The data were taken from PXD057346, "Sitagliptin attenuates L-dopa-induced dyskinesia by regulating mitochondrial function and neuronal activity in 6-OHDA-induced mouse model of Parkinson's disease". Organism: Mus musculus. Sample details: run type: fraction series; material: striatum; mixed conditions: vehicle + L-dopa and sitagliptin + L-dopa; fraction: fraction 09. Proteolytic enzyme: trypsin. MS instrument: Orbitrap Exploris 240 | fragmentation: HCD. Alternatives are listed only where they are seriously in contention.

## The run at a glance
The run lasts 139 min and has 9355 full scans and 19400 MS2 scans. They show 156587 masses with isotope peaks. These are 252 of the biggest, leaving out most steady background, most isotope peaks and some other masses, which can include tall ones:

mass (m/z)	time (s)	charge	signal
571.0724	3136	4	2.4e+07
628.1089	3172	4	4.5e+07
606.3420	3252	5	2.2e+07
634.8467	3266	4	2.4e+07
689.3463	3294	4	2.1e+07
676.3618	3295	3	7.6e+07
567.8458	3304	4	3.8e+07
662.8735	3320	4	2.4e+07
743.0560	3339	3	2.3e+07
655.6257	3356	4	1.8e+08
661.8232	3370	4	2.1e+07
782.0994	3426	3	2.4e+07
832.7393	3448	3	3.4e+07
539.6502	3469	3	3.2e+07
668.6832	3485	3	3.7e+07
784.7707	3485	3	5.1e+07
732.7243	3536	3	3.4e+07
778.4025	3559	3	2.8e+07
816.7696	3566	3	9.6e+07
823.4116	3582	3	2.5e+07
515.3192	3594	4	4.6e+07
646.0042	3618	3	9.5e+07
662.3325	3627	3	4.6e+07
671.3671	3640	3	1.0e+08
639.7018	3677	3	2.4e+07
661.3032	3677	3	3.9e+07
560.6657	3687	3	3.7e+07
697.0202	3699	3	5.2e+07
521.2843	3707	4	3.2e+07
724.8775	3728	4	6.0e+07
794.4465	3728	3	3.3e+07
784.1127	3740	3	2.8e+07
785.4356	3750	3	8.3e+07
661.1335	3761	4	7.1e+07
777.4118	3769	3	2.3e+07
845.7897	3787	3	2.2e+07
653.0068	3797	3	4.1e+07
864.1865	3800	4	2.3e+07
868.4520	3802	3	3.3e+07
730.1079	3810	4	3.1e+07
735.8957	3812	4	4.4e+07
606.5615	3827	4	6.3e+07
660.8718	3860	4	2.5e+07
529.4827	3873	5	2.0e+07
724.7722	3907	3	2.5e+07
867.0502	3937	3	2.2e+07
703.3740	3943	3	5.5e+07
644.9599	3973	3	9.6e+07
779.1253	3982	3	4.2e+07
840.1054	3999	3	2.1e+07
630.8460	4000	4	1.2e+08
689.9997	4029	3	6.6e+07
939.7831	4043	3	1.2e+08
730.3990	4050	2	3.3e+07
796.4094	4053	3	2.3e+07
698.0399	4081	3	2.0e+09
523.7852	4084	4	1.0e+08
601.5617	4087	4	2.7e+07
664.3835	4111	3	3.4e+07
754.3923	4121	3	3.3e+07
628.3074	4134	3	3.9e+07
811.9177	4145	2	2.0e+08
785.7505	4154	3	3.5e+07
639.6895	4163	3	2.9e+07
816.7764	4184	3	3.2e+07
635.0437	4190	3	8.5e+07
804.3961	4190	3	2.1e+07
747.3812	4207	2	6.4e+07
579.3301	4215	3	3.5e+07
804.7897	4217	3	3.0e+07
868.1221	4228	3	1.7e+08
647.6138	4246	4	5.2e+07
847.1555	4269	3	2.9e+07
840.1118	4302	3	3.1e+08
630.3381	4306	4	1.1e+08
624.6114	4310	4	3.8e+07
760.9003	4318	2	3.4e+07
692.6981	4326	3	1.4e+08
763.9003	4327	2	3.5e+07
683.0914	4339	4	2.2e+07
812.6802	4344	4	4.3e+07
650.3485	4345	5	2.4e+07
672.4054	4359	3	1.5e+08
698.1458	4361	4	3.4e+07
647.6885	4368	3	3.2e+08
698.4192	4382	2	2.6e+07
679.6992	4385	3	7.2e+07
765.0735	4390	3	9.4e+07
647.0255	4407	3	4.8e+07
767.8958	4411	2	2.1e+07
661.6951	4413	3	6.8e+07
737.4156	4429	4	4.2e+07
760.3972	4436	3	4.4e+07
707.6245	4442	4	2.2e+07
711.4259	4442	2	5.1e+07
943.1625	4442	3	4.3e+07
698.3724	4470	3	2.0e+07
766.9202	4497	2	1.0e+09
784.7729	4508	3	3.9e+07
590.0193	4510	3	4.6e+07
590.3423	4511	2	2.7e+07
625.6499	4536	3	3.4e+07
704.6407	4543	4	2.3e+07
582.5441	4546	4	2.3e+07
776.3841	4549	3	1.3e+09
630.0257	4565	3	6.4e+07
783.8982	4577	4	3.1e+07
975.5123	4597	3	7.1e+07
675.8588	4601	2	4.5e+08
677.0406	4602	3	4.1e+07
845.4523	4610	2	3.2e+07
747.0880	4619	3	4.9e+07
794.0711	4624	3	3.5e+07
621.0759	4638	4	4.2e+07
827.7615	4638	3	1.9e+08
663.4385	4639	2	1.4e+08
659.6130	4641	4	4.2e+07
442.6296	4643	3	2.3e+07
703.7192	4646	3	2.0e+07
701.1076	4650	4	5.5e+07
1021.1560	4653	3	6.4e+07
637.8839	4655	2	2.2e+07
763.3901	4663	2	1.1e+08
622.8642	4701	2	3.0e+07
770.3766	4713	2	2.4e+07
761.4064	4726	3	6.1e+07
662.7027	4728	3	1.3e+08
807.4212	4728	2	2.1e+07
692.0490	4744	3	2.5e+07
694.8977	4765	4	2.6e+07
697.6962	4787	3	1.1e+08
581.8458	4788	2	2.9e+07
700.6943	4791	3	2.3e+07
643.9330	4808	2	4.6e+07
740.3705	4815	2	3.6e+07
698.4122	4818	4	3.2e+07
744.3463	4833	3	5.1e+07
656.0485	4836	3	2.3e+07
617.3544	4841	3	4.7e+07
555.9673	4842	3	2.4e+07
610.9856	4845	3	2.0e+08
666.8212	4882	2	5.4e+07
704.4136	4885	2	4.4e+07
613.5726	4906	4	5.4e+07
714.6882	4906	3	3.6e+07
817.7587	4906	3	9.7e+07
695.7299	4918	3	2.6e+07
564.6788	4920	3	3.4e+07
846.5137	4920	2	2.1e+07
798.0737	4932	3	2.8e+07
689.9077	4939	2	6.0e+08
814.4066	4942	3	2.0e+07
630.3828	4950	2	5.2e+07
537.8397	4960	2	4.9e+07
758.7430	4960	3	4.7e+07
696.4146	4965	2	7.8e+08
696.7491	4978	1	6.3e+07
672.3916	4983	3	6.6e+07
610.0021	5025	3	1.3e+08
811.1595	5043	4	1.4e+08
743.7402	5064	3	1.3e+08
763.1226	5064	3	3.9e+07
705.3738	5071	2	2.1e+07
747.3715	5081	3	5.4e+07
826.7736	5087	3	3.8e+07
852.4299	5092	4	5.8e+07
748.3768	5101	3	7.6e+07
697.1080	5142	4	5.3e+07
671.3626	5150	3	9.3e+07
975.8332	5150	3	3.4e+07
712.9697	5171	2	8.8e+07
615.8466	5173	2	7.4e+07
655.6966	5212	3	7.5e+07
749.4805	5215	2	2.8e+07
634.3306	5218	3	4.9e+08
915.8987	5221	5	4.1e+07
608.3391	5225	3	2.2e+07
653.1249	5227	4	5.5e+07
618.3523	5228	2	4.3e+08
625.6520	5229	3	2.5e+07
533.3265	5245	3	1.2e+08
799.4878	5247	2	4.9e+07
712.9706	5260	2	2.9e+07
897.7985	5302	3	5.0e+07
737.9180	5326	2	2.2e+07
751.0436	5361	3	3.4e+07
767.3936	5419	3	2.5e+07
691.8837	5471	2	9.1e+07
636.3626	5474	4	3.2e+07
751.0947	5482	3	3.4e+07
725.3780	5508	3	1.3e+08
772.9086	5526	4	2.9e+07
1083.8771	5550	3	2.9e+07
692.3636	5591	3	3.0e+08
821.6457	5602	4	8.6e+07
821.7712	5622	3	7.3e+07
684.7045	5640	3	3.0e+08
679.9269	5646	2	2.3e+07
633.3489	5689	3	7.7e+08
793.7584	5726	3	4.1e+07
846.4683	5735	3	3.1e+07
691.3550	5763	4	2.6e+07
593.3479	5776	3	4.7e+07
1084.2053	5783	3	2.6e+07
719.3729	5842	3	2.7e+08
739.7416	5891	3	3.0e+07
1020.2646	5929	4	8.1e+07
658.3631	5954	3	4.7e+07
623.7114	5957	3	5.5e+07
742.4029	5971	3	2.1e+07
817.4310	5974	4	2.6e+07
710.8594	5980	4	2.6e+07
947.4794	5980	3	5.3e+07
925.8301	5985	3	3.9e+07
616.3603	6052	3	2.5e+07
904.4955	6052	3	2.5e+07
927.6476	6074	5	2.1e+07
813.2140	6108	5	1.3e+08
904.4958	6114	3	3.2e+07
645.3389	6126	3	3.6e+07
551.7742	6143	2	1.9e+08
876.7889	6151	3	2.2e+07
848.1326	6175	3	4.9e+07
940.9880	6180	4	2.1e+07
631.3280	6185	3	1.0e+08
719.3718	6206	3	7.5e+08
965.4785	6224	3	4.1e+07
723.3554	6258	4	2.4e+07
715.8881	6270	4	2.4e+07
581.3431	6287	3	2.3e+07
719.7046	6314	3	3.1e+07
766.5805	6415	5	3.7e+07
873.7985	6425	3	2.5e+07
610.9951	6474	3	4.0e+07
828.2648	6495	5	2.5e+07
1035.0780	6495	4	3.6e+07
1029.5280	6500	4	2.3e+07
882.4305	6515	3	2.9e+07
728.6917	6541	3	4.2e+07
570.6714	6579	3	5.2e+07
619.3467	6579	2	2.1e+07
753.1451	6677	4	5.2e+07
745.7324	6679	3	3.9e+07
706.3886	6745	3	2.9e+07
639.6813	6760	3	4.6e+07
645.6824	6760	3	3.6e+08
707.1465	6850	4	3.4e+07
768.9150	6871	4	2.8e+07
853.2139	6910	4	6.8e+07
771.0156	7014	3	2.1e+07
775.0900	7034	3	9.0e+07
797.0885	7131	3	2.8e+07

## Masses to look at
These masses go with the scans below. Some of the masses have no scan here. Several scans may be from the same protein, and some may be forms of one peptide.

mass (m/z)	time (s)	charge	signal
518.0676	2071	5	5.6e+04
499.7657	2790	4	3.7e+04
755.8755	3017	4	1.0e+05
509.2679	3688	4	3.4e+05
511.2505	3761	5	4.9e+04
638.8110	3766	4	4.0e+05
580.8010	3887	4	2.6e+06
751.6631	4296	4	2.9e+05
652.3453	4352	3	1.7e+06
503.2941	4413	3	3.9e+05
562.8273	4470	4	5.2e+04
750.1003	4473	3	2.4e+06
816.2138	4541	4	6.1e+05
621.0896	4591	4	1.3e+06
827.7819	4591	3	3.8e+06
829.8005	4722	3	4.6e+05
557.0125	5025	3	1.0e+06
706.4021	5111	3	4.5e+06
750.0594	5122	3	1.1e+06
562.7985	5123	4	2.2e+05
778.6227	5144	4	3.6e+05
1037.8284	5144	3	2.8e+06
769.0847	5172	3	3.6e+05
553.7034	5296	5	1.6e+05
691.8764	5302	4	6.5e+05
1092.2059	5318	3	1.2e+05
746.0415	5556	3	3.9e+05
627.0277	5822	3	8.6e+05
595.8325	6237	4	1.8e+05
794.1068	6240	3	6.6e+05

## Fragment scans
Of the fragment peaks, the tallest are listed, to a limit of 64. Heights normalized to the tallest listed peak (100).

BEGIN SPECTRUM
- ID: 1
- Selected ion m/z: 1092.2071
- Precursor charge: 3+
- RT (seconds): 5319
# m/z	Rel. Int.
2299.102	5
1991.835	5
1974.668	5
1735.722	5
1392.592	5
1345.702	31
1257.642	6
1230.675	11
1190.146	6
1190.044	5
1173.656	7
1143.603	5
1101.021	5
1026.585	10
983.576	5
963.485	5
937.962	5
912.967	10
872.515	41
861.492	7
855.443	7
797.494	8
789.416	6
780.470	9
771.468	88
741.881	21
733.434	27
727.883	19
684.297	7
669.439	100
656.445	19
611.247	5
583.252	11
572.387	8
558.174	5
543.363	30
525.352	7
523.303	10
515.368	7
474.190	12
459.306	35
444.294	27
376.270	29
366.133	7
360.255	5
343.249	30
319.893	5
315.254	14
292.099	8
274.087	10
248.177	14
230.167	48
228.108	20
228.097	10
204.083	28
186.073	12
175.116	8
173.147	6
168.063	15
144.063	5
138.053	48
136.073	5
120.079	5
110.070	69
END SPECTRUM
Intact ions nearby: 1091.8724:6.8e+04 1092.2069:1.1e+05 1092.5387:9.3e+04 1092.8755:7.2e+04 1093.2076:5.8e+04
Putative peptide: no peptide assigned

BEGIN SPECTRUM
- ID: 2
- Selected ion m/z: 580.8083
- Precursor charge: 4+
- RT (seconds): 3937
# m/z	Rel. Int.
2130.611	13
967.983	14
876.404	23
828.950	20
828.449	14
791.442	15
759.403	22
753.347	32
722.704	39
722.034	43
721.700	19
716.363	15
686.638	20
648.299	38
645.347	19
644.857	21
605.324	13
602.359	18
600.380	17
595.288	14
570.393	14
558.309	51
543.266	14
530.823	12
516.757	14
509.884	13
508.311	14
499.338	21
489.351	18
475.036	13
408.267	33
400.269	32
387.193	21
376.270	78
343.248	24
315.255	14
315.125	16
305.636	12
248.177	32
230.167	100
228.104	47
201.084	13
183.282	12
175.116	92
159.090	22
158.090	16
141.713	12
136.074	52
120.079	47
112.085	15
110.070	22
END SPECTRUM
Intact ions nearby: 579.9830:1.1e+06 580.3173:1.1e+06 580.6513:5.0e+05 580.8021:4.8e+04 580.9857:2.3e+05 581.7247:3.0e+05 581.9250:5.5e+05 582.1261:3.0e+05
Putative peptide: [+229.1629]-LK[+229.1629]DSWAERLDFNPDR, probability 0.99
Protein: Lanosterol 14-alpha demethylase (Cyp51a1, Q8K0C4)
Explained peaks:
175.116: y1
387.193: y3
648.299: y5
876.404: y7
516.757: y8^2
753.347: y12^2
343.248: b1
408.267: b3^2
644.857: b7^2
558.309: b10^3
645.347: b12^3
158.090: y1-NH3
828.449: b10-NH3^2
315.255: a1
112.085: immonium R-NH3
120.079: immonium F
159.090: immonium W
230.167: cleaved tag
828.950: b10-NH3^2 13C

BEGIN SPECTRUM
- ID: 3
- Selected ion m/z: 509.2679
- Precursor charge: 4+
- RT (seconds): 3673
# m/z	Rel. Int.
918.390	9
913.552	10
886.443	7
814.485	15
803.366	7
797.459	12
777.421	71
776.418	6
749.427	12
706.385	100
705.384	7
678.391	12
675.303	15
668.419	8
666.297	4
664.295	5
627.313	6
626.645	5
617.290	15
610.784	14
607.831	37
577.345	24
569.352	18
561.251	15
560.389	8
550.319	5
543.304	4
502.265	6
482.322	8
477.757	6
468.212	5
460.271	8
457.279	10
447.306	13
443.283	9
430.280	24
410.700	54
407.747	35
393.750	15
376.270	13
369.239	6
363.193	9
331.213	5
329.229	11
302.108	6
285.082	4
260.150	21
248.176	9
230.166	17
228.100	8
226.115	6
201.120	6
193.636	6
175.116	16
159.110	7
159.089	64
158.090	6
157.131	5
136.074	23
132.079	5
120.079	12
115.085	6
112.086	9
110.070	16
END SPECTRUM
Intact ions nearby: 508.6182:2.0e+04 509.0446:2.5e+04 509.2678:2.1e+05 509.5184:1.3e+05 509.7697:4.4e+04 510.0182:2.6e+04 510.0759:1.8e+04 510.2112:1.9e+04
Putative peptide: [+229.1629]-RLSVEVWDWDRTSR, probability 0.99
Protein: Protein kinase C gamma type (Prkcg, P63318)
Explained peaks:
175.116: y1
363.193: y3
260.150: y4^2
410.700: y6^2
468.212: y7^2
561.251: y8^2
610.784: y9^2
675.303: y10^2
193.636: b1^2
814.485: b5
407.747: b5^2
913.552: b6
457.279: b6^2
550.319: b7^2
607.831: b8^2
158.090: y1-NH3
502.265: y4-NH3
617.290: y5-NH3
803.366: y6-NH3
918.390: y7-NH3
666.297: y10-H2O^2
482.322: b2-NH3
569.352: b3-NH3
668.419: b4-NH3
797.459: b5-NH3
201.120: internal LS
302.108: internal WD
112.086: immonium R-NH3
159.089: immonium W
230.166: cleaved tag

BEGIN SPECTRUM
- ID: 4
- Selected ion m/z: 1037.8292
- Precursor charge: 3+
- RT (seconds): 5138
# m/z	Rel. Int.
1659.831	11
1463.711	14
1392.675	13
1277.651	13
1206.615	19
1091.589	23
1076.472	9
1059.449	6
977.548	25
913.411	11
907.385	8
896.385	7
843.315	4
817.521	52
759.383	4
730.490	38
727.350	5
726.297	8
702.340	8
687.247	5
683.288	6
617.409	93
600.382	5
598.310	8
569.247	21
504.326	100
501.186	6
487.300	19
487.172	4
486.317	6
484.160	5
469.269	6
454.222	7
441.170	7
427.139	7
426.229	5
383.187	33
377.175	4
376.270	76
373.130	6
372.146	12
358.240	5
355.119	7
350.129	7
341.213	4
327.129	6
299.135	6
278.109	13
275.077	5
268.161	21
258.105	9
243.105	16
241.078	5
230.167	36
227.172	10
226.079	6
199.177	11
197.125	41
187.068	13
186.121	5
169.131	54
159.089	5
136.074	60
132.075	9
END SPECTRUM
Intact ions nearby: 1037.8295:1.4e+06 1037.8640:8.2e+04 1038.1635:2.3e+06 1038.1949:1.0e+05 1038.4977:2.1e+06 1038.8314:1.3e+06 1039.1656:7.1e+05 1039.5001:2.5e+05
Putative peptide: LLNQEEGEYYNVPVADADNC[+57.0215]SLLQK[+229.1629], probability 0.99
Protein: Protein kinase C gamma type (Prkcg, P63318)
Explained peaks:
376.270: y1
504.326: y2
617.409: y3
730.490: y4
817.521: y5
977.548: y6
1091.589: y7
1206.615: y8
1277.651: y9
1392.675: y10
1463.711: y11
1659.831: y13
227.172: b2
341.213: b3
469.269: b4
598.310: b5
727.350: b6
913.411: b8
1076.472: b9
486.317: y2-H2O
487.300: y2-NH3
600.382: y3-NH3
896.385: b8-NH3
1059.449: b9-NH3
199.177: a2
169.131: internal VP-CO
187.068: internal EG
197.125: internal VP
243.105: internal NQ
258.105: internal QE
268.161: internal PVA
275.077: internal NC[+57.0215]
278.109: internal YN
299.135: internal YY-CO
327.129: internal YY
350.129: internal GEY
372.146: internal NQE
373.130: internal ADAD
377.175: internal YNV
383.187: internal PVAD
441.170: internal YYN
454.222: internal PVADA
501.186: internal NQEE
569.247: internal PVADAD
136.074: immonium Y
230.167: cleaved tag

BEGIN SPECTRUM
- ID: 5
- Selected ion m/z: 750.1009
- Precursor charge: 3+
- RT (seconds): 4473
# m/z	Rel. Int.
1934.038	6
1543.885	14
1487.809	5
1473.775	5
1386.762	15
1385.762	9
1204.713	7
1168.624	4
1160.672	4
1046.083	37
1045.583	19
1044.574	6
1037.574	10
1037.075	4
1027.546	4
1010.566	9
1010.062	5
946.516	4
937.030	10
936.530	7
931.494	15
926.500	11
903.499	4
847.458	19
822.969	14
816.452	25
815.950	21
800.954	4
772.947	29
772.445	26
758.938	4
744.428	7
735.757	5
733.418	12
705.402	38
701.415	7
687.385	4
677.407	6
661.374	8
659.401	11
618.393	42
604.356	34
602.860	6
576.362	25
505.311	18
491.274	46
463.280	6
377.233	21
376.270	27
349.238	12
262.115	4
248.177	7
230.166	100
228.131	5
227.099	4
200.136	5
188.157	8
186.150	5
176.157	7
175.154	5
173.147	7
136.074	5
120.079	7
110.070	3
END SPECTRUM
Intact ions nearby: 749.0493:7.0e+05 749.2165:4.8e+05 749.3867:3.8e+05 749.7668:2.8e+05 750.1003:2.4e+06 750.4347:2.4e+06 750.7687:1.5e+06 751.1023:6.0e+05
Putative peptide: [+229.1629]-FNITPEIK[+229.1629]NDIEK[+229.1629], probability 0.99
Protein: Carnitine O-acetyltransferase (Crat, P47934)
Explained peaks:
376.270: y1
505.311: y2
618.393: y3
733.418: y4
847.458: y5
1204.713: y6
602.860: y6^2
659.401: y7^2
1543.885: y9
772.445: y9^2
822.969: y10^2
936.530: y12^2
377.233: b1
491.274: b2
604.356: b3
705.402: b4
931.494: b6
1044.574: b7
701.415: b8^2
815.950: b10^2
687.385: b4-H2O
1027.546: b7-NH3
349.238: a1
463.280: a2
576.362: a3
677.407: a4
903.499: a6
744.428: precursor-NH3^3
200.136: internal NI-CO
227.099: internal PE
228.131: internal NI
926.500: internal PEIK[+229.1629]ND
120.079: immonium F
230.166: cleaved tag
772.947: y9^2 13C
816.452: b10^2 13C
937.030: y12^2 13C

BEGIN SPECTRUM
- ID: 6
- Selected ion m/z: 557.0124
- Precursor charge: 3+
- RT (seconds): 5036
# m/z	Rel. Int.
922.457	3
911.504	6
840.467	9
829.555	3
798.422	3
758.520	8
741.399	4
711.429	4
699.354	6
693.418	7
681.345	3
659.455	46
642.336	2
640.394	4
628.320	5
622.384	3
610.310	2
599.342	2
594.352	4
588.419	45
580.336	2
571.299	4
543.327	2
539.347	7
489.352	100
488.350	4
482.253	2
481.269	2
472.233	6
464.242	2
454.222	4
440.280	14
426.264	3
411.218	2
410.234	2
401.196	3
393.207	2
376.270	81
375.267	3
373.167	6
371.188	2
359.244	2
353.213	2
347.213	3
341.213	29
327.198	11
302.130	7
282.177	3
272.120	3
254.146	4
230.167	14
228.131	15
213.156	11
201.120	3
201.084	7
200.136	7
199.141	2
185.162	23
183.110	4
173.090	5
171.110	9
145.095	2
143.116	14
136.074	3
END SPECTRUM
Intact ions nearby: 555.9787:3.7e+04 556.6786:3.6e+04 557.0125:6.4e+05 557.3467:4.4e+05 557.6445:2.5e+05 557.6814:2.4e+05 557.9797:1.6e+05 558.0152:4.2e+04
Putative peptide: no reliable match

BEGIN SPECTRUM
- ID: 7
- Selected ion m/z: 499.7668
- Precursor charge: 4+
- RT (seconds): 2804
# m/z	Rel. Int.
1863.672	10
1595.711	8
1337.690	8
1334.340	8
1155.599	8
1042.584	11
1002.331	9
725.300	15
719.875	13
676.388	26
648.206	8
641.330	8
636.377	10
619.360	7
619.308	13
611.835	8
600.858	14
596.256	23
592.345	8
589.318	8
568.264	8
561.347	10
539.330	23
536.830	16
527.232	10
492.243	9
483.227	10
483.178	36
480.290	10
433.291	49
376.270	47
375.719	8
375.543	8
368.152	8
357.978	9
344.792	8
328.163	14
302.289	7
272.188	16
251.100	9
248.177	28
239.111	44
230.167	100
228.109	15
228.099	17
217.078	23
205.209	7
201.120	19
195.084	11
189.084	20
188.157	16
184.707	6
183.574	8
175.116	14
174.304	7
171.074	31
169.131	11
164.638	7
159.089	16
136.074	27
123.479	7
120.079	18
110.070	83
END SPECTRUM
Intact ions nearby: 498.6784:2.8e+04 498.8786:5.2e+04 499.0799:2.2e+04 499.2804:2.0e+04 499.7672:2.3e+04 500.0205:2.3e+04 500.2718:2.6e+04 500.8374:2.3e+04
Putative peptide: THEDIEAQIREIQGK[+229.1629], probability 0.99
Protein: Splicing factor 3B subunit 1 (Sf3b1, Q99NB9)
Explained peaks:
376.270: y1
433.291: y2
561.347: y3
480.290: y6^2
536.830: y7^2
600.858: y8^2
636.377: y9^2
239.111: b2
368.152: b3
483.178: b4
596.256: b5
725.300: b6
592.345: y8-NH3^2
568.264: a5
110.070: immonium H
230.167: cleaved tag

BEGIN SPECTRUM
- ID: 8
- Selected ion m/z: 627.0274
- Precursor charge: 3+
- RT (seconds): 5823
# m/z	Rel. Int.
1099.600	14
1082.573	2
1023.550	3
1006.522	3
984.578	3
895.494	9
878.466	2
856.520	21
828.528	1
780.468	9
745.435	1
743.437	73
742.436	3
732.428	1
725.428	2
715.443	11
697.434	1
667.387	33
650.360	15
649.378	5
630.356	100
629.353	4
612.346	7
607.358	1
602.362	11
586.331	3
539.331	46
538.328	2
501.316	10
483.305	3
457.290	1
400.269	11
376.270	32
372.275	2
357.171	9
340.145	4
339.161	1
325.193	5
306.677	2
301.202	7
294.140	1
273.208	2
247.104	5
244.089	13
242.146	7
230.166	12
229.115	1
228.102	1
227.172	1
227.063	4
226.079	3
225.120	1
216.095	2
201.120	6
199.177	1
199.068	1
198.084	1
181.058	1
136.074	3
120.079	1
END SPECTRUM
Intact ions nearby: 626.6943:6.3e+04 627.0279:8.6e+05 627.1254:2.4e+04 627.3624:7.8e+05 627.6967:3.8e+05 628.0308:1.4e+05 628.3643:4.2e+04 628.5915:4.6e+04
Putative peptide: [+229.1629]-AVTEILQDIQYK[+229.1629], probability 0.99
Protein: Carbonic anhydrase-related protein (Ca8, P28651)
Explained peaks:
376.270: y1
539.331: y2
667.387: y3
780.468: y4
895.494: y5
1023.550: y6
301.202: b1
400.269: b2
501.316: b3
630.356: b4
743.437: b5
856.520: b6
984.578: b7
1099.600: b8
649.378: y3-H2O
650.360: y3-NH3
878.466: y5-NH3
1006.522: y6-NH3
483.305: b3-H2O
612.346: b4-H2O
725.428: b5-H2O
1082.573: b8-NH3
273.208: a1
372.275: a2
602.362: a4
715.443: a5
828.528: a6
199.177: internal IL-CO
201.120: internal VT
216.095: internal QD-CO
227.172: internal IL
229.115: internal DI
242.146: internal LQ
244.089: internal QD
357.171: internal LQD
136.074: immonium Y
230.166: cleaved tag

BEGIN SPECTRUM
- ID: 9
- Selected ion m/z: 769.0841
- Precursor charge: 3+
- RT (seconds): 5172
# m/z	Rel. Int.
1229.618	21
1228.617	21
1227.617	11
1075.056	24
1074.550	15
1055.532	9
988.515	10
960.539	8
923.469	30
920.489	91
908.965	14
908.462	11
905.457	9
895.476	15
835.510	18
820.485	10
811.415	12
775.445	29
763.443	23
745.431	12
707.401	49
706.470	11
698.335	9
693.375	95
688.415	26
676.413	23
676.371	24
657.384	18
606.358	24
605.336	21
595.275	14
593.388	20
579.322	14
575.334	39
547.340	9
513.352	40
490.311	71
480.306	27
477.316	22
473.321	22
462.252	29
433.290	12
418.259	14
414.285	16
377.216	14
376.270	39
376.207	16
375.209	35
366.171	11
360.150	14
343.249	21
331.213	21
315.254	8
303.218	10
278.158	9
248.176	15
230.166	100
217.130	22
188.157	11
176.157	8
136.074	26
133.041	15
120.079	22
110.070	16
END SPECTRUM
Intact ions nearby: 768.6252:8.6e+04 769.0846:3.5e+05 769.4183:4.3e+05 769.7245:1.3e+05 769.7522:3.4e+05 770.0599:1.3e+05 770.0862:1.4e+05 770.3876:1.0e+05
Putative peptide: [+229.1629]-TMIISPERLDPFADGGK[+229.1629], probability 0.99
Protein: Splicing factor 3B subunit 1 (Sf3b1, Q99NB9)
Explained peaks:
376.270: y1
433.290: y2
490.311: y3
605.336: y4
676.371: y5
920.489: y7
331.213: b1
462.252: b2
575.334: b3
688.415: b4
775.445: b5
579.322: b8^2
693.375: b10^2
908.462: b14^2
303.218: a1
547.340: a3
360.150: internal DPF
120.079: immonium F
230.166: cleaved tag
908.965: b14^2 13C
Probable co-eluting peptide: [+229.1629]-IAVYSC[+57.0215]PFDGM[+15.9949]ITETK[+229.1629] (3+), giving b2 414.285, y2 477.316, b3 513.352, y3 606.358, b4 676.413, y4 707.401, b5 763.443, y5 820.485, b6 923.469

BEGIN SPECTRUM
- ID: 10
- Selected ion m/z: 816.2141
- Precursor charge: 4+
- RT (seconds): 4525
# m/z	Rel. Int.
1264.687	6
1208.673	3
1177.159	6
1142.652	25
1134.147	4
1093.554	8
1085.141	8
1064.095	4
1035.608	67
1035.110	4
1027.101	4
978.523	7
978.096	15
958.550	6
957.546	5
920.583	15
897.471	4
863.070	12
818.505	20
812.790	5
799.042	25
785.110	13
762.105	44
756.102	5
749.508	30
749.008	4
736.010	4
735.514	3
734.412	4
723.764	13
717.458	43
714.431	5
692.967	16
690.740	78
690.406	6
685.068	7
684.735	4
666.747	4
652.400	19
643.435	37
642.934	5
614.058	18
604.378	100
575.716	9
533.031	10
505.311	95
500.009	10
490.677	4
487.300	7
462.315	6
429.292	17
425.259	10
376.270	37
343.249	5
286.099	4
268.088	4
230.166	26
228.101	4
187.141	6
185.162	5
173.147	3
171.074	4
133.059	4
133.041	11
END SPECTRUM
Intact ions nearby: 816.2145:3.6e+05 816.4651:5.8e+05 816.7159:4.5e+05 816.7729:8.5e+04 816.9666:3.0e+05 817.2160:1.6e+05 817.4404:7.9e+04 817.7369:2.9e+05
Putative peptide: [+229.1629]-ILK[+229.1629]K[+229.1629]DVIVQDDDVDC[+57.0215]TLVEK[+229.1629], probability 0.99
Protein: Protein kinase C gamma type (Prkcg, P63318)
Explained peaks:
376.270: y1
505.311: y2
604.378: y3
717.458: y4
818.505: y5
1093.554: y7
343.249: b1
643.435: b5^2
429.292: b5^3
692.967: b6^2
462.315: b6^3
749.508: b7^2
500.009: b7^3
799.042: b8^2
533.031: b8^3
863.070: b9^2
575.716: b9^3
920.583: b10^2
614.058: b10^3
978.096: b11^2
652.400: b11^3
1035.608: b12^2
690.740: b12^3
1085.141: b13^2
723.764: b13^3
1142.652: b14^2
762.105: b14^3
487.300: y2-H2O
1027.101: b12-NH3^2
1134.147: b14-NH3^2
1264.687: b16-NH3^2
133.041: immonium C(cam)
230.166: cleaved tag

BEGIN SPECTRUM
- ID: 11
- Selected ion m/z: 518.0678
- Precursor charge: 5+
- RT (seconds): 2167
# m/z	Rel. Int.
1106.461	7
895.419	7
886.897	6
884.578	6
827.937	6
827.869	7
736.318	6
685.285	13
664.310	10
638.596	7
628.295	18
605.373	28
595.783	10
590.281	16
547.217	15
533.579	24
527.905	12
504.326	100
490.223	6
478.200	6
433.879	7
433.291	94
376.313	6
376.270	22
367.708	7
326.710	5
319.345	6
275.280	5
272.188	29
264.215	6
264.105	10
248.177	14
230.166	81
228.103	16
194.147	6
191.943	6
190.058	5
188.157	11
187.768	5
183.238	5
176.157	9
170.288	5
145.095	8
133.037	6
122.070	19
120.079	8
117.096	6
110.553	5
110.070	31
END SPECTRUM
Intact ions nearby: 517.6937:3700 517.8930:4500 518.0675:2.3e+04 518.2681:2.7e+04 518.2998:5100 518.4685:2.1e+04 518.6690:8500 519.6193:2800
Putative peptide: unknown

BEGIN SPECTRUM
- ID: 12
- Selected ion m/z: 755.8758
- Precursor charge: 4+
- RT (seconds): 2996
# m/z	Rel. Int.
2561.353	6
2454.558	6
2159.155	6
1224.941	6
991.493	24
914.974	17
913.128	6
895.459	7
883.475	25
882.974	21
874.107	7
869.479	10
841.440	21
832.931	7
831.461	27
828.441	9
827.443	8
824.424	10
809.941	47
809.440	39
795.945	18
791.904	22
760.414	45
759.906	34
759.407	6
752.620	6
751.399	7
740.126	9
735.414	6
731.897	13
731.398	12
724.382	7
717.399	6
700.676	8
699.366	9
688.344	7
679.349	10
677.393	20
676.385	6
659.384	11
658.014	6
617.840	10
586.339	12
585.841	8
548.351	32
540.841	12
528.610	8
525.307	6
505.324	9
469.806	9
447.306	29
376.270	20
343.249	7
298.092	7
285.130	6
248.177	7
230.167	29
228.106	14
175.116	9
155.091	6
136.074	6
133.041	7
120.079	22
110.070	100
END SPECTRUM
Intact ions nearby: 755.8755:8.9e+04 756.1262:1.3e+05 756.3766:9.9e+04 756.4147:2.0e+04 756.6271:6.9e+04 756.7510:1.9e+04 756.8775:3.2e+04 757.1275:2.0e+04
Putative peptide: [+229.1629]-LM[+15.9949]NSK[+229.1629]GEYQGVFHC[+57.0215]AM[+15.9949]ETAK[+229.1629], probability 0.99
Protein: Mitochondrial dicarboxylate carrier (Slc25a10, Q9QZD8)
Explained peaks:
376.270: y1
447.306: y2
548.351: y3
677.393: y4
824.424: y5
895.459: y6
343.249: b1
617.840: b7^2
699.366: b8^2
791.904: b10^2
841.440: b11^2
914.974: b12^2
659.384: y4-H2O
831.461: y6-CH4SO
991.493: y7-CH4SO
832.931: b11-NH3^2
110.070: immonium H
120.079: immonium F
133.041: immonium C(cam)
136.074: immonium Y
230.167: cleaved tag

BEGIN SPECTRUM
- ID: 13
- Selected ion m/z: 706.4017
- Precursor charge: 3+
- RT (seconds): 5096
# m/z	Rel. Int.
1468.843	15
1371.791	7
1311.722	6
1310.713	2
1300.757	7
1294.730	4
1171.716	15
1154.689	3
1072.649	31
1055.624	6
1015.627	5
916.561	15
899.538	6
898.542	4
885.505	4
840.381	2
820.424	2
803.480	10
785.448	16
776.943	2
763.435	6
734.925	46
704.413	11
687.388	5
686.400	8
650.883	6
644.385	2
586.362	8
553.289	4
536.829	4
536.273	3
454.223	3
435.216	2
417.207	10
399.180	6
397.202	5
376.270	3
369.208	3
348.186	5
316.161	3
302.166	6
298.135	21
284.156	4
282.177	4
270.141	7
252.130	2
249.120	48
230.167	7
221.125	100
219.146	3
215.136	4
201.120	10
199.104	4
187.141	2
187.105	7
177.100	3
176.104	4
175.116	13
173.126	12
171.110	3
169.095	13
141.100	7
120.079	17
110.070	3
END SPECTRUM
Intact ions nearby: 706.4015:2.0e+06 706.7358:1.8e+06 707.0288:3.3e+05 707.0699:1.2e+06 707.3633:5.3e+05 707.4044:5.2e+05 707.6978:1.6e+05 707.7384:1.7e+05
Putative peptide: TFVSITPAEVGVLVGK[+229.1629]DR, probability 0.99
Protein: Profilin-1 (Pfn1, P62962)
Explained peaks:
175.116: y1
704.413: y4
803.480: y5
916.561: y6
1015.627: y7
1072.649: y8
536.829: y8^2
1171.716: y9
586.362: y9^2
1300.757: y10
650.883: y10^2
1371.791: y11
686.400: y11^2
1468.843: y12
734.925: y12^2
785.448: y13^2
885.505: y15^2
249.120: b2
348.186: b3
435.216: b4
687.388: y4-NH3
899.538: y6-NH3
1055.624: y8-NH3
1154.689: y9-NH3
417.207: b4-H2O
221.125: a2
141.100: internal PA-CO
169.095: internal PA
171.110: internal TP-CO
173.126: internal SI-CO
187.105: internal VS
187.141: internal IT-CO
199.104: internal TP
201.120: internal SI
215.136: internal IT
252.130: internal TPA-H2O
270.141: internal TPA
284.156: internal SIT-H2O
298.135: internal PAE
302.166: internal SIT
397.202: internal PAEV
399.180: internal TPAE
454.223: internal PAEVG
553.289: internal PAEVGV
120.079: immonium F
230.167: cleaved tag

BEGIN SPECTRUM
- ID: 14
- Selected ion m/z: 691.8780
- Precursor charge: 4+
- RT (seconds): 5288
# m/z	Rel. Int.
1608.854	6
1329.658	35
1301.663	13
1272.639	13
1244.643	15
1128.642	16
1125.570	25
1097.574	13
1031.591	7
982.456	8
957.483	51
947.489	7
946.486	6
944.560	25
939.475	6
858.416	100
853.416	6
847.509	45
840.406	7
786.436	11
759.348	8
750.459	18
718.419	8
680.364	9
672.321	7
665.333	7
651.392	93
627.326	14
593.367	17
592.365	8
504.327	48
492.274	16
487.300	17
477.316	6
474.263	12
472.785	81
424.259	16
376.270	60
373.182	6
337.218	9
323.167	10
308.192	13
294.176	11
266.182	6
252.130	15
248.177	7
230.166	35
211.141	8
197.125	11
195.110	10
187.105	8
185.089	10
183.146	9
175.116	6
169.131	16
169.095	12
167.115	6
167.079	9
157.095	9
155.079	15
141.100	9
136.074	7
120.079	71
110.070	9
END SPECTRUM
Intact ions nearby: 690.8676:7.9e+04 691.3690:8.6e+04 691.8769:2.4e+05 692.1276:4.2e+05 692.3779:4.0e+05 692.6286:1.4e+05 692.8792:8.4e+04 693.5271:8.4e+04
Putative peptide: VSVTAREDVPAFGPPLPSPPVFQK[+229.1629], probability 0.99
Protein: Rap1 GTPase-activating protein 2 (Rap1gap2, Q5SVL6)
Explained peaks:
376.270: y1
504.327: y2
651.392: y3
750.459: y4
847.509: y5
424.259: y5^2
944.560: y6
472.785: y6^2
1031.591: y7
1128.642: y8
718.419: y11^2
187.105: b2
858.416: b8
957.483: b9
1125.570: b11
1272.639: b12
1329.658: b13
665.333: b13^2
487.300: y2-NH3
169.095: b2-H2O
840.406: b8-H2O
939.475: b9-H2O
1097.574: a11
1244.643: a12
1301.663: a13
155.079: internal GP
157.095: internal PS-CO
167.079: internal PS-H2O
167.115: internal PP-CO
169.131: internal VP-CO
183.146: internal PL-CO
185.089: internal PS
195.110: internal PP
197.125: internal VP
211.141: internal PL
252.130: internal GPP
294.176: internal PPV
308.192: internal PPL
373.182: internal PAFG
492.274: internal PPLPS
120.079: immonium F
230.166: cleaved tag

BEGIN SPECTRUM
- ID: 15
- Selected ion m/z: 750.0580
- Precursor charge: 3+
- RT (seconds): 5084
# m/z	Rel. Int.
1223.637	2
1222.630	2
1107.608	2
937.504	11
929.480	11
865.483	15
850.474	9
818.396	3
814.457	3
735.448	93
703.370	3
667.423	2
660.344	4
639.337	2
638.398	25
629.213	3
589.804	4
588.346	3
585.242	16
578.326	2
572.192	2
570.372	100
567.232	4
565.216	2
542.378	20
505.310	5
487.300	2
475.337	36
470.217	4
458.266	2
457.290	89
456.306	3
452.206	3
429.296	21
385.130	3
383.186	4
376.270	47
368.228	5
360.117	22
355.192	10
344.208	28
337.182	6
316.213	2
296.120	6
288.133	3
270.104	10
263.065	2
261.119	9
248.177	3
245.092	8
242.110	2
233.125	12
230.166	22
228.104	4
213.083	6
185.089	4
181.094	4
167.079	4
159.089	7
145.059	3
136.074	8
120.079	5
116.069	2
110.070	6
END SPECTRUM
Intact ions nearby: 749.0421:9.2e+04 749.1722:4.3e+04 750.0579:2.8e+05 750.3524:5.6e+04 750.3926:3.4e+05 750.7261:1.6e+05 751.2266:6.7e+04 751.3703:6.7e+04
Putative peptide: [+229.1629]-NLIPM[+15.9949]DPN[+0.9840]GLSDPYVK[+229.1629], probability 0.98
Protein: Protein kinase C gamma type (Prkcg, P63318) (or a close relative)
Explained peaks:
376.270: y1
475.337: y2
638.398: y3
735.448: y4
368.228: y4^2
850.474: y5
937.504: y6
1107.608: y8
1222.630: y9
660.344: y10^2
344.208: b1
457.290: b2
570.372: b3
667.423: b4
814.457: b5
929.480: b6
865.483: b6-CH4SO
316.213: a1
429.296: a2
542.378: a3
185.089: internal DP-CO
213.083: internal DP
233.125: internal PY-CO
245.092: internal PM[+15.9949]
261.119: internal PY
263.065: internal M[+15.9949]D
270.104: internal PN[+0.9840]G
360.117: internal PM[+15.9949]D
383.186: internal PN[+0.9840]GL
385.130: internal DPN[+0.9840]G
470.217: internal PN[+0.9840]GLS
572.192: internal PM[+15.9949]DPN[+0.9840]
585.242: internal PN[+0.9840]GLSD
629.213: internal PM[+15.9949]DPN[+0.9840]G
136.074: immonium Y
230.166: cleaved tag
1223.637: y9 13C

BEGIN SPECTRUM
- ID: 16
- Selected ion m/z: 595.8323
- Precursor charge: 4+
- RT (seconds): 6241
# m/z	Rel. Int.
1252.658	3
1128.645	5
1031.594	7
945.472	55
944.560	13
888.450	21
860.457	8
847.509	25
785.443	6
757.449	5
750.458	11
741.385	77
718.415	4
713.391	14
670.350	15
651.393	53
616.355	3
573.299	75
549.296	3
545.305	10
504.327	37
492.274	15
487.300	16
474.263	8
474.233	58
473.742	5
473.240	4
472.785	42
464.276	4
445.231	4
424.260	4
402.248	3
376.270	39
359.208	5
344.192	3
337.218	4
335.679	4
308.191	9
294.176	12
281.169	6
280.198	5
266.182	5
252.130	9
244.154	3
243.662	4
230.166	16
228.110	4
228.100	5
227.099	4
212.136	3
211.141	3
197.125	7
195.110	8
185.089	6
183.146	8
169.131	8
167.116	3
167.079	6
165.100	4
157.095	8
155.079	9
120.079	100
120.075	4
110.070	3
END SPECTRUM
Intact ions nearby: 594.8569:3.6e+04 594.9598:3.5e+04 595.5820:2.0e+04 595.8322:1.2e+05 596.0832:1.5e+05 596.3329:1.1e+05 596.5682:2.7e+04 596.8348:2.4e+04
Relative to scan 14, this peptide measures about 384.18 Da lighter. The peaks in common include that scan's y4, y5, y5^2, y6, y6^2, y7, y8 and y11^2. Shifted by that mass: scan 14's b8 to 474.233 (b2 here), b9 to 573.299 (b3 here), b11 to 741.385 (b5 here), b12 to 888.450 (b6 here), b13 to 945.472 (b7 here).
Putative peptide: [+229.1629]-EDVPAFGPPLPSPPVFQK[+229.1629], probability 0.99
Protein: Rap1 GTPase-activating protein 2 (Rap1gap2, Q5SVL6)
Explained peaks:
376.270: y1
504.327: y2
651.393: y3
750.458: y4
847.509: y5
424.260: y5^2
944.560: y6
472.785: y6^2
1031.594: y7
1128.645: y8
718.415: y11^2
359.208: b1
474.233: b2
573.299: b3
670.350: b4
741.385: b5
888.450: b6
945.472: b7
1252.658: b10
487.300: y2-NH3
244.154: y2-NH3^2
464.276: y6-NH3^2
545.305: a3
713.391: a5
860.457: a6
155.079: internal GP
157.095: internal PS-CO
167.079: internal PS-H2O
167.116: internal PP-CO
169.131: internal VP-CO
183.146: internal PL-CO
185.089: internal PS
195.110: internal PP
197.125: internal VP
211.141: internal PL
252.130: internal GPP
294.176: internal PPV
308.191: internal PPL
344.192: internal PVF
492.274: internal PPLPS
120.079: immonium F
230.166: cleaved tag

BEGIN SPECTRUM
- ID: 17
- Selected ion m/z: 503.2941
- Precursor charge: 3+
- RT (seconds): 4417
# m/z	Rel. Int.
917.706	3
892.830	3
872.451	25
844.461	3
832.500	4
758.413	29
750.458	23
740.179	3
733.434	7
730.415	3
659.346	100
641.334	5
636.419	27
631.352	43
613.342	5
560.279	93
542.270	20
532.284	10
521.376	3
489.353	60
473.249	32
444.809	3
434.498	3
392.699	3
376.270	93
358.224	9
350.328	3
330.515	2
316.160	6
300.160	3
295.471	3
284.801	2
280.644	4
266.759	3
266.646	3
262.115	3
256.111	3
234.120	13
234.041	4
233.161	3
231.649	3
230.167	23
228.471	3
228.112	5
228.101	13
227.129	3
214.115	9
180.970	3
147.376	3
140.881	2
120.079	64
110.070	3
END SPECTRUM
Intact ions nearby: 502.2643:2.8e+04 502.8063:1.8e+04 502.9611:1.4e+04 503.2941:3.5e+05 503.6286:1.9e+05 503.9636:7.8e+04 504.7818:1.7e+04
Putative peptide: [+229.1629]-QDSVVNFLK[+229.1629], probability 0.99
Protein: Carnitine O-acetyltransferase (Crat, P47934)
Explained peaks:
376.270: y1
489.353: y2
636.419: y3
750.458: y4
358.224: b1
473.249: b2
560.279: b3
659.346: b4
758.413: b5
872.451: b6
733.434: y4-NH3
832.500: y5-NH3
542.270: b3-H2O
641.334: b4-H2O
532.284: a3
631.352: a4
730.415: a5
844.461: a6
214.115: internal VN
234.120: internal NF-CO
262.115: internal NF
120.079: immonium F
230.167: cleaved tag

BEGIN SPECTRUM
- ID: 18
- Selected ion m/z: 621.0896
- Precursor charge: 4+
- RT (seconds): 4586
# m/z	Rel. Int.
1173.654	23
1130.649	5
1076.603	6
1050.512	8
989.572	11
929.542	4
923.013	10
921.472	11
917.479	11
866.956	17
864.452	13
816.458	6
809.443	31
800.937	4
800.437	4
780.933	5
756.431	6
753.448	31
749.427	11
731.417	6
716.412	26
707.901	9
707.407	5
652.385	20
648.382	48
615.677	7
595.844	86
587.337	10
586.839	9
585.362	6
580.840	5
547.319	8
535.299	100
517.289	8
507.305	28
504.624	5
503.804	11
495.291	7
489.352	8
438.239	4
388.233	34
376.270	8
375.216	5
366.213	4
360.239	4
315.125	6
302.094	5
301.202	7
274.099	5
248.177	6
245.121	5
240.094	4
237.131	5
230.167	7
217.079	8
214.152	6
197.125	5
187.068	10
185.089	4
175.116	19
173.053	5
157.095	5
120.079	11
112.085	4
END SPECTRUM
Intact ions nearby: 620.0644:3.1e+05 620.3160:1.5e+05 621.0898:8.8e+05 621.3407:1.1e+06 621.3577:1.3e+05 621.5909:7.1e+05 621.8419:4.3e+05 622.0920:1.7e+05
Putative peptide: [+229.1629]-ASFITDGEQLPSPRPAPLLSR, probability 0.99
Protein: Alpha-methylacyl-CoA racemase (Amacr, O09174)
Explained peaks:
175.116: y1
585.362: y5
753.448: y7
503.804: y9^2
547.319: y10^2
595.844: y11^2
652.385: y12^2
716.412: y13^2
780.933: y14^2
809.443: y15^2
866.956: y16^2
917.479: y17^2
301.202: b1
388.233: b2
535.299: b3
648.382: b4
749.427: b5
864.452: b6
921.472: b7
1050.512: b8
245.121: y2-NH3
989.572: y9-NH3
495.291: y9-NH3^2
1076.603: y10-NH3
1173.654: y11-NH3
586.839: y11-H2O^2
707.407: y13-H2O^2
707.901: y13-NH3^2
800.437: y15-H2O^2
800.937: y15-NH3^2
517.289: b3-H2O
731.417: b5-H2O
360.239: a2
507.305: a3
157.095: internal PS-CO
173.053: internal DG
185.089: internal PS
187.068: internal GE
217.079: internal TD
274.099: internal TDG
302.094: internal DGE
315.125: internal GEQ
438.239: internal PSPR
112.085: immonium R-NH3
120.079: immonium F
230.167: cleaved tag
587.337: y11-H2O^2 13C

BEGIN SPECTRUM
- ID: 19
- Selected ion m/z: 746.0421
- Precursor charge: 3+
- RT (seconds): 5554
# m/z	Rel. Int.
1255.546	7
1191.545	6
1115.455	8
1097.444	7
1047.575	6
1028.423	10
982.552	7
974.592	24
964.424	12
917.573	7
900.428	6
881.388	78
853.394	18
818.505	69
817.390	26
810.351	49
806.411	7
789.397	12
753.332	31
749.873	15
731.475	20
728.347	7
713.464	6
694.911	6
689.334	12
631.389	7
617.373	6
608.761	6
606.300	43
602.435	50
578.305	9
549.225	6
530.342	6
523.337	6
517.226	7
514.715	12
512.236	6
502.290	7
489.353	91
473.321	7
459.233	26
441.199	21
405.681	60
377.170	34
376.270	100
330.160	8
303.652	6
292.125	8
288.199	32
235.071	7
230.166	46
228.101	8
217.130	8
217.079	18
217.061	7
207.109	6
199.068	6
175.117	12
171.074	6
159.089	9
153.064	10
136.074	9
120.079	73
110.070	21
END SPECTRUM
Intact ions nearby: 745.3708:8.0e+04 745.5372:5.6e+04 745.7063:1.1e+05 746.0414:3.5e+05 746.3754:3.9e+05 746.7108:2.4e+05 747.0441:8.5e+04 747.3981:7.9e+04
Putative peptide: [+229.1629]-NDFM[+15.9949]GAM[+15.9949]SFGVSELLK[+229.1629], probability 0.99
Protein: Protein kinase C gamma type (Prkcg, P63318)
Explained peaks:
376.270: y1
489.353: y2
602.435: y3
731.475: y4
818.505: y5
917.573: y6
974.592: y7
459.233: b2
606.300: b3
753.332: b4
810.351: b5
881.388: b6
1028.423: b7
1115.455: b8
713.464: y4-H2O
689.334: b4-CH4SO
817.390: b6-CH4SO
964.424: b7-CH4SO
1097.444: b8-H2O
1255.546: b10-CH4SO
578.305: a3
853.394: a6
199.068: internal SE-H2O
217.061: internal M[+15.9949]S-H2O
217.079: internal SE
235.071: internal M[+15.9949]S
292.125: internal SFG
330.160: internal SEL
120.079: immonium F
230.166: cleaved tag

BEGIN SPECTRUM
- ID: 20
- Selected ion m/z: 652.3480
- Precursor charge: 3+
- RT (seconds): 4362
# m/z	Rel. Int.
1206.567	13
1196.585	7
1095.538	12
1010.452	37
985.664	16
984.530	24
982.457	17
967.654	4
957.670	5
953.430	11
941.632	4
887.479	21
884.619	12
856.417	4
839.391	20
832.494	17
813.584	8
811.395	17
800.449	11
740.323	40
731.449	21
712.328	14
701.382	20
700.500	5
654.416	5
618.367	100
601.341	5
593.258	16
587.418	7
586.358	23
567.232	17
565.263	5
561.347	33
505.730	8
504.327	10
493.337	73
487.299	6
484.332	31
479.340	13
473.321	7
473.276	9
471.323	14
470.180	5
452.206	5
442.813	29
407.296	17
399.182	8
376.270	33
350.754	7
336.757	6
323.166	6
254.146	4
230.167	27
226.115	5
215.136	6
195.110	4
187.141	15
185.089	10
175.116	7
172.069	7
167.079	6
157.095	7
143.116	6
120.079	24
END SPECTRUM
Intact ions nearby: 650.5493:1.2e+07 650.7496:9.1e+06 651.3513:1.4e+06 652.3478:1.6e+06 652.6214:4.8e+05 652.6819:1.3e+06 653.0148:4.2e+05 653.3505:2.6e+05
Putative peptide: DRSSFFVNGLTLGGQK[+229.1629], probability 0.99
Protein: Profilin-1 (Pfn1, P62962)
Explained peaks:
376.270: y1
504.327: y2
561.347: y3
618.367: y4
731.449: y5
832.494: y6
593.258: b5
740.323: b6
839.391: b7
953.430: b8
1010.452: b9
505.730: b9^2
487.299: y2-NH3
601.341: y4-NH3
1206.567: b11-H2O
565.263: a5
712.328: a6
811.395: a7
982.457: a9
120.079: immonium F
230.167: cleaved tag

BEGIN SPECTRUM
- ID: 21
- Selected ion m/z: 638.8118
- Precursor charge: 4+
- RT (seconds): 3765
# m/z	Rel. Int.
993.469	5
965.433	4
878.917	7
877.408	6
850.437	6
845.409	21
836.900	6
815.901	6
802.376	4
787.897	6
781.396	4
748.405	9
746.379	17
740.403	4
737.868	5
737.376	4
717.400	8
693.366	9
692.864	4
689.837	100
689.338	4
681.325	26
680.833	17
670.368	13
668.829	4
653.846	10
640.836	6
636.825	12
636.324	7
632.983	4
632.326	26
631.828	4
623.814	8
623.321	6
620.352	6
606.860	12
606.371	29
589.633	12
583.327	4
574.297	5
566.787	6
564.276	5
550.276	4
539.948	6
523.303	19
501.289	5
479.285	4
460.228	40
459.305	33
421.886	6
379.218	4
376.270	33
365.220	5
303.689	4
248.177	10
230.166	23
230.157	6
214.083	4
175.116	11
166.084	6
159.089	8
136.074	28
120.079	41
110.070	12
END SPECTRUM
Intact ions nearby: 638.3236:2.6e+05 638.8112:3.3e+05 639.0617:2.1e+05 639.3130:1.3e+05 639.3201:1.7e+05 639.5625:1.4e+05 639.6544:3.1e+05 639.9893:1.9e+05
Putative peptide: [+229.1629]-RDRSQLYDDLM[+15.9949]DEFM[+15.9949]K[+229.1629], probability 0.99
Protein: NAD-dependent malic enzyme, mitochondrial (Me2, Q99KE1)
Explained peaks:
376.270: y1
523.303: y2
670.368: y3
501.289: b2
632.326: b8^2
421.886: b8^3
689.837: b9^2
460.228: b9^3
746.379: b10^2
877.408: b12^2
459.305: y2-CH4SO
606.371: y3-CH4SO
781.396: y4-H2O
850.437: y5-CH4SO
623.321: b8-H2O^2
623.814: b8-NH3^2
680.833: b9-H2O^2
681.325: b9-NH3^2
737.376: b10-H2O^2
737.868: b10-NH3^2
120.079: immonium F
136.074: immonium Y
230.166: cleaved tag

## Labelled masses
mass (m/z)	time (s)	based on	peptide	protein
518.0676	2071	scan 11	unassigned	-
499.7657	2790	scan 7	THEDIEAQIREIQGK[+229.1629]	Sf3b1
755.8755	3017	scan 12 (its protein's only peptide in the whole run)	[+229.1629]-LM[+15.9949]NSK[+229.1629]GEYQGVFHC[+57.0215]AM[+15.9949]ETAK[+229.1629]	Slc25a10 (rests on one peptide)
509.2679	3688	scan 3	[+229.1629]-RLSVEVWDWDRTSR	Prkcg
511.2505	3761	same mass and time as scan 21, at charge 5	[+229.1629]-RDRSQLYDDLM[+15.9949]DEFM[+15.9949]K[+229.1629]	Me2
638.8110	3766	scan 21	[+229.1629]-RDRSQLYDDLM[+15.9949]DEFM[+15.9949]K[+229.1629]	Me2
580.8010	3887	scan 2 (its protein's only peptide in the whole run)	[+229.1629]-LK[+229.1629]DSWAERLDFNPDR	Cyp51a1 (rests on one peptide)
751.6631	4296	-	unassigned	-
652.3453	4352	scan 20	DRSSFFVNGLTLGGQK[+229.1629]	Pfn1
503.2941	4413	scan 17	[+229.1629]-QDSVVNFLK[+229.1629]	Crat
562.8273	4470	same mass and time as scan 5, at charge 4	[+229.1629]-FNITPEIK[+229.1629]NDIEK[+229.1629]	Crat
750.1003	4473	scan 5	[+229.1629]-FNITPEIK[+229.1629]NDIEK[+229.1629]	Crat
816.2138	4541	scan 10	[+229.1629]-ILK[+229.1629]K[+229.1629]DVIVQDDDVDC[+57.0215]TLVEK[+229.1629]	Prkcg
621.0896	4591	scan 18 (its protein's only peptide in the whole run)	[+229.1629]-ASFITDGEQLPSPRPAPLLSR	Amacr (rests on one peptide)
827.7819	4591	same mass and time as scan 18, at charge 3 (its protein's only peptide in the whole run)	[+229.1629]-ASFITDGEQLPSPRPAPLLSR	Amacr (rests on one peptide)
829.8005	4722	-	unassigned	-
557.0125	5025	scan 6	unassigned	-
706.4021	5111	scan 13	TFVSITPAEVGVLVGK[+229.1629]DR	Pfn1
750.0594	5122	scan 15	[+229.1629]-NLIPM[+15.9949]DPN[+0.9840]GLSDPYVK[+229.1629]	Prkcg (or a close relative)
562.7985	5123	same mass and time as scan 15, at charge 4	[+229.1629]-NLIPM[+15.9949]DPN[+0.9840]GLSDPYVK[+229.1629]	Prkcg (or a close relative)
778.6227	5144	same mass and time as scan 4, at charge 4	LLNQEEGEYYNVPVADADNC[+57.0215]SLLQK[+229.1629]	Prkcg
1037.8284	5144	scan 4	LLNQEEGEYYNVPVADADNC[+57.0215]SLLQK[+229.1629]	Prkcg
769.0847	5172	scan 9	[+229.1629]-TMIISPERLDPFADGGK[+229.1629]	Sf3b1
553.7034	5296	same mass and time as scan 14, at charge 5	VSVTAREDVPAFGPPLPSPPVFQK[+229.1629]	Rap1gap2
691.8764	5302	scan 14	VSVTAREDVPAFGPPLPSPPVFQK[+229.1629]	Rap1gap2
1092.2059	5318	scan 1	unassigned	-
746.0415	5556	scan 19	[+229.1629]-NDFM[+15.9949]GAM[+15.9949]SFGVSELLK[+229.1629]	Prkcg
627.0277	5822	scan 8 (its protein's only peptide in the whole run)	[+229.1629]-AVTEILQDIQYK[+229.1629]	Ca8 (rests on one peptide)
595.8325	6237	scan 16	[+229.1629]-EDVPAFGPPLPSPPVFQK[+229.1629]	Rap1gap2
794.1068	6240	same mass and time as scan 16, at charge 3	[+229.1629]-EDVPAFGPPLPSPPVFQK[+229.1629]	Rap1gap2

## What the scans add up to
- Scans 3, 4, 10, 15 and 19: 5 peptides of Protein kinase C gamma type (Prkcg, P63318). These scans cover residues 182-197, 239-268, 277-301 and 381-400 of its 697 residues. 1 of the peptides could also come from a close relative.
- Scans 5 and 17: 2 peptides of Carnitine O-acetyltransferase (Crat, P47934). These scans cover residues 187-195 and 383-395 of its 626 residues.
- Scans 7 and 9: 2 peptides of Splicing factor 3B subunit 1 (Sf3b1, Q99NB9). These scans cover residues 7-21 and 125-141 of its 1304 residues.
- Scans 13 and 20: 2 peptides of Profilin-1 (Pfn1, P62962). These scans cover residues 39-70 of its 140 residues.
- Scans 14 and 16: 2 peptides of Rap1 GTPase-activating protein 2 (Rap1gap2, Q5SVL6). These scans cover residues 382-405 of its 712 residues.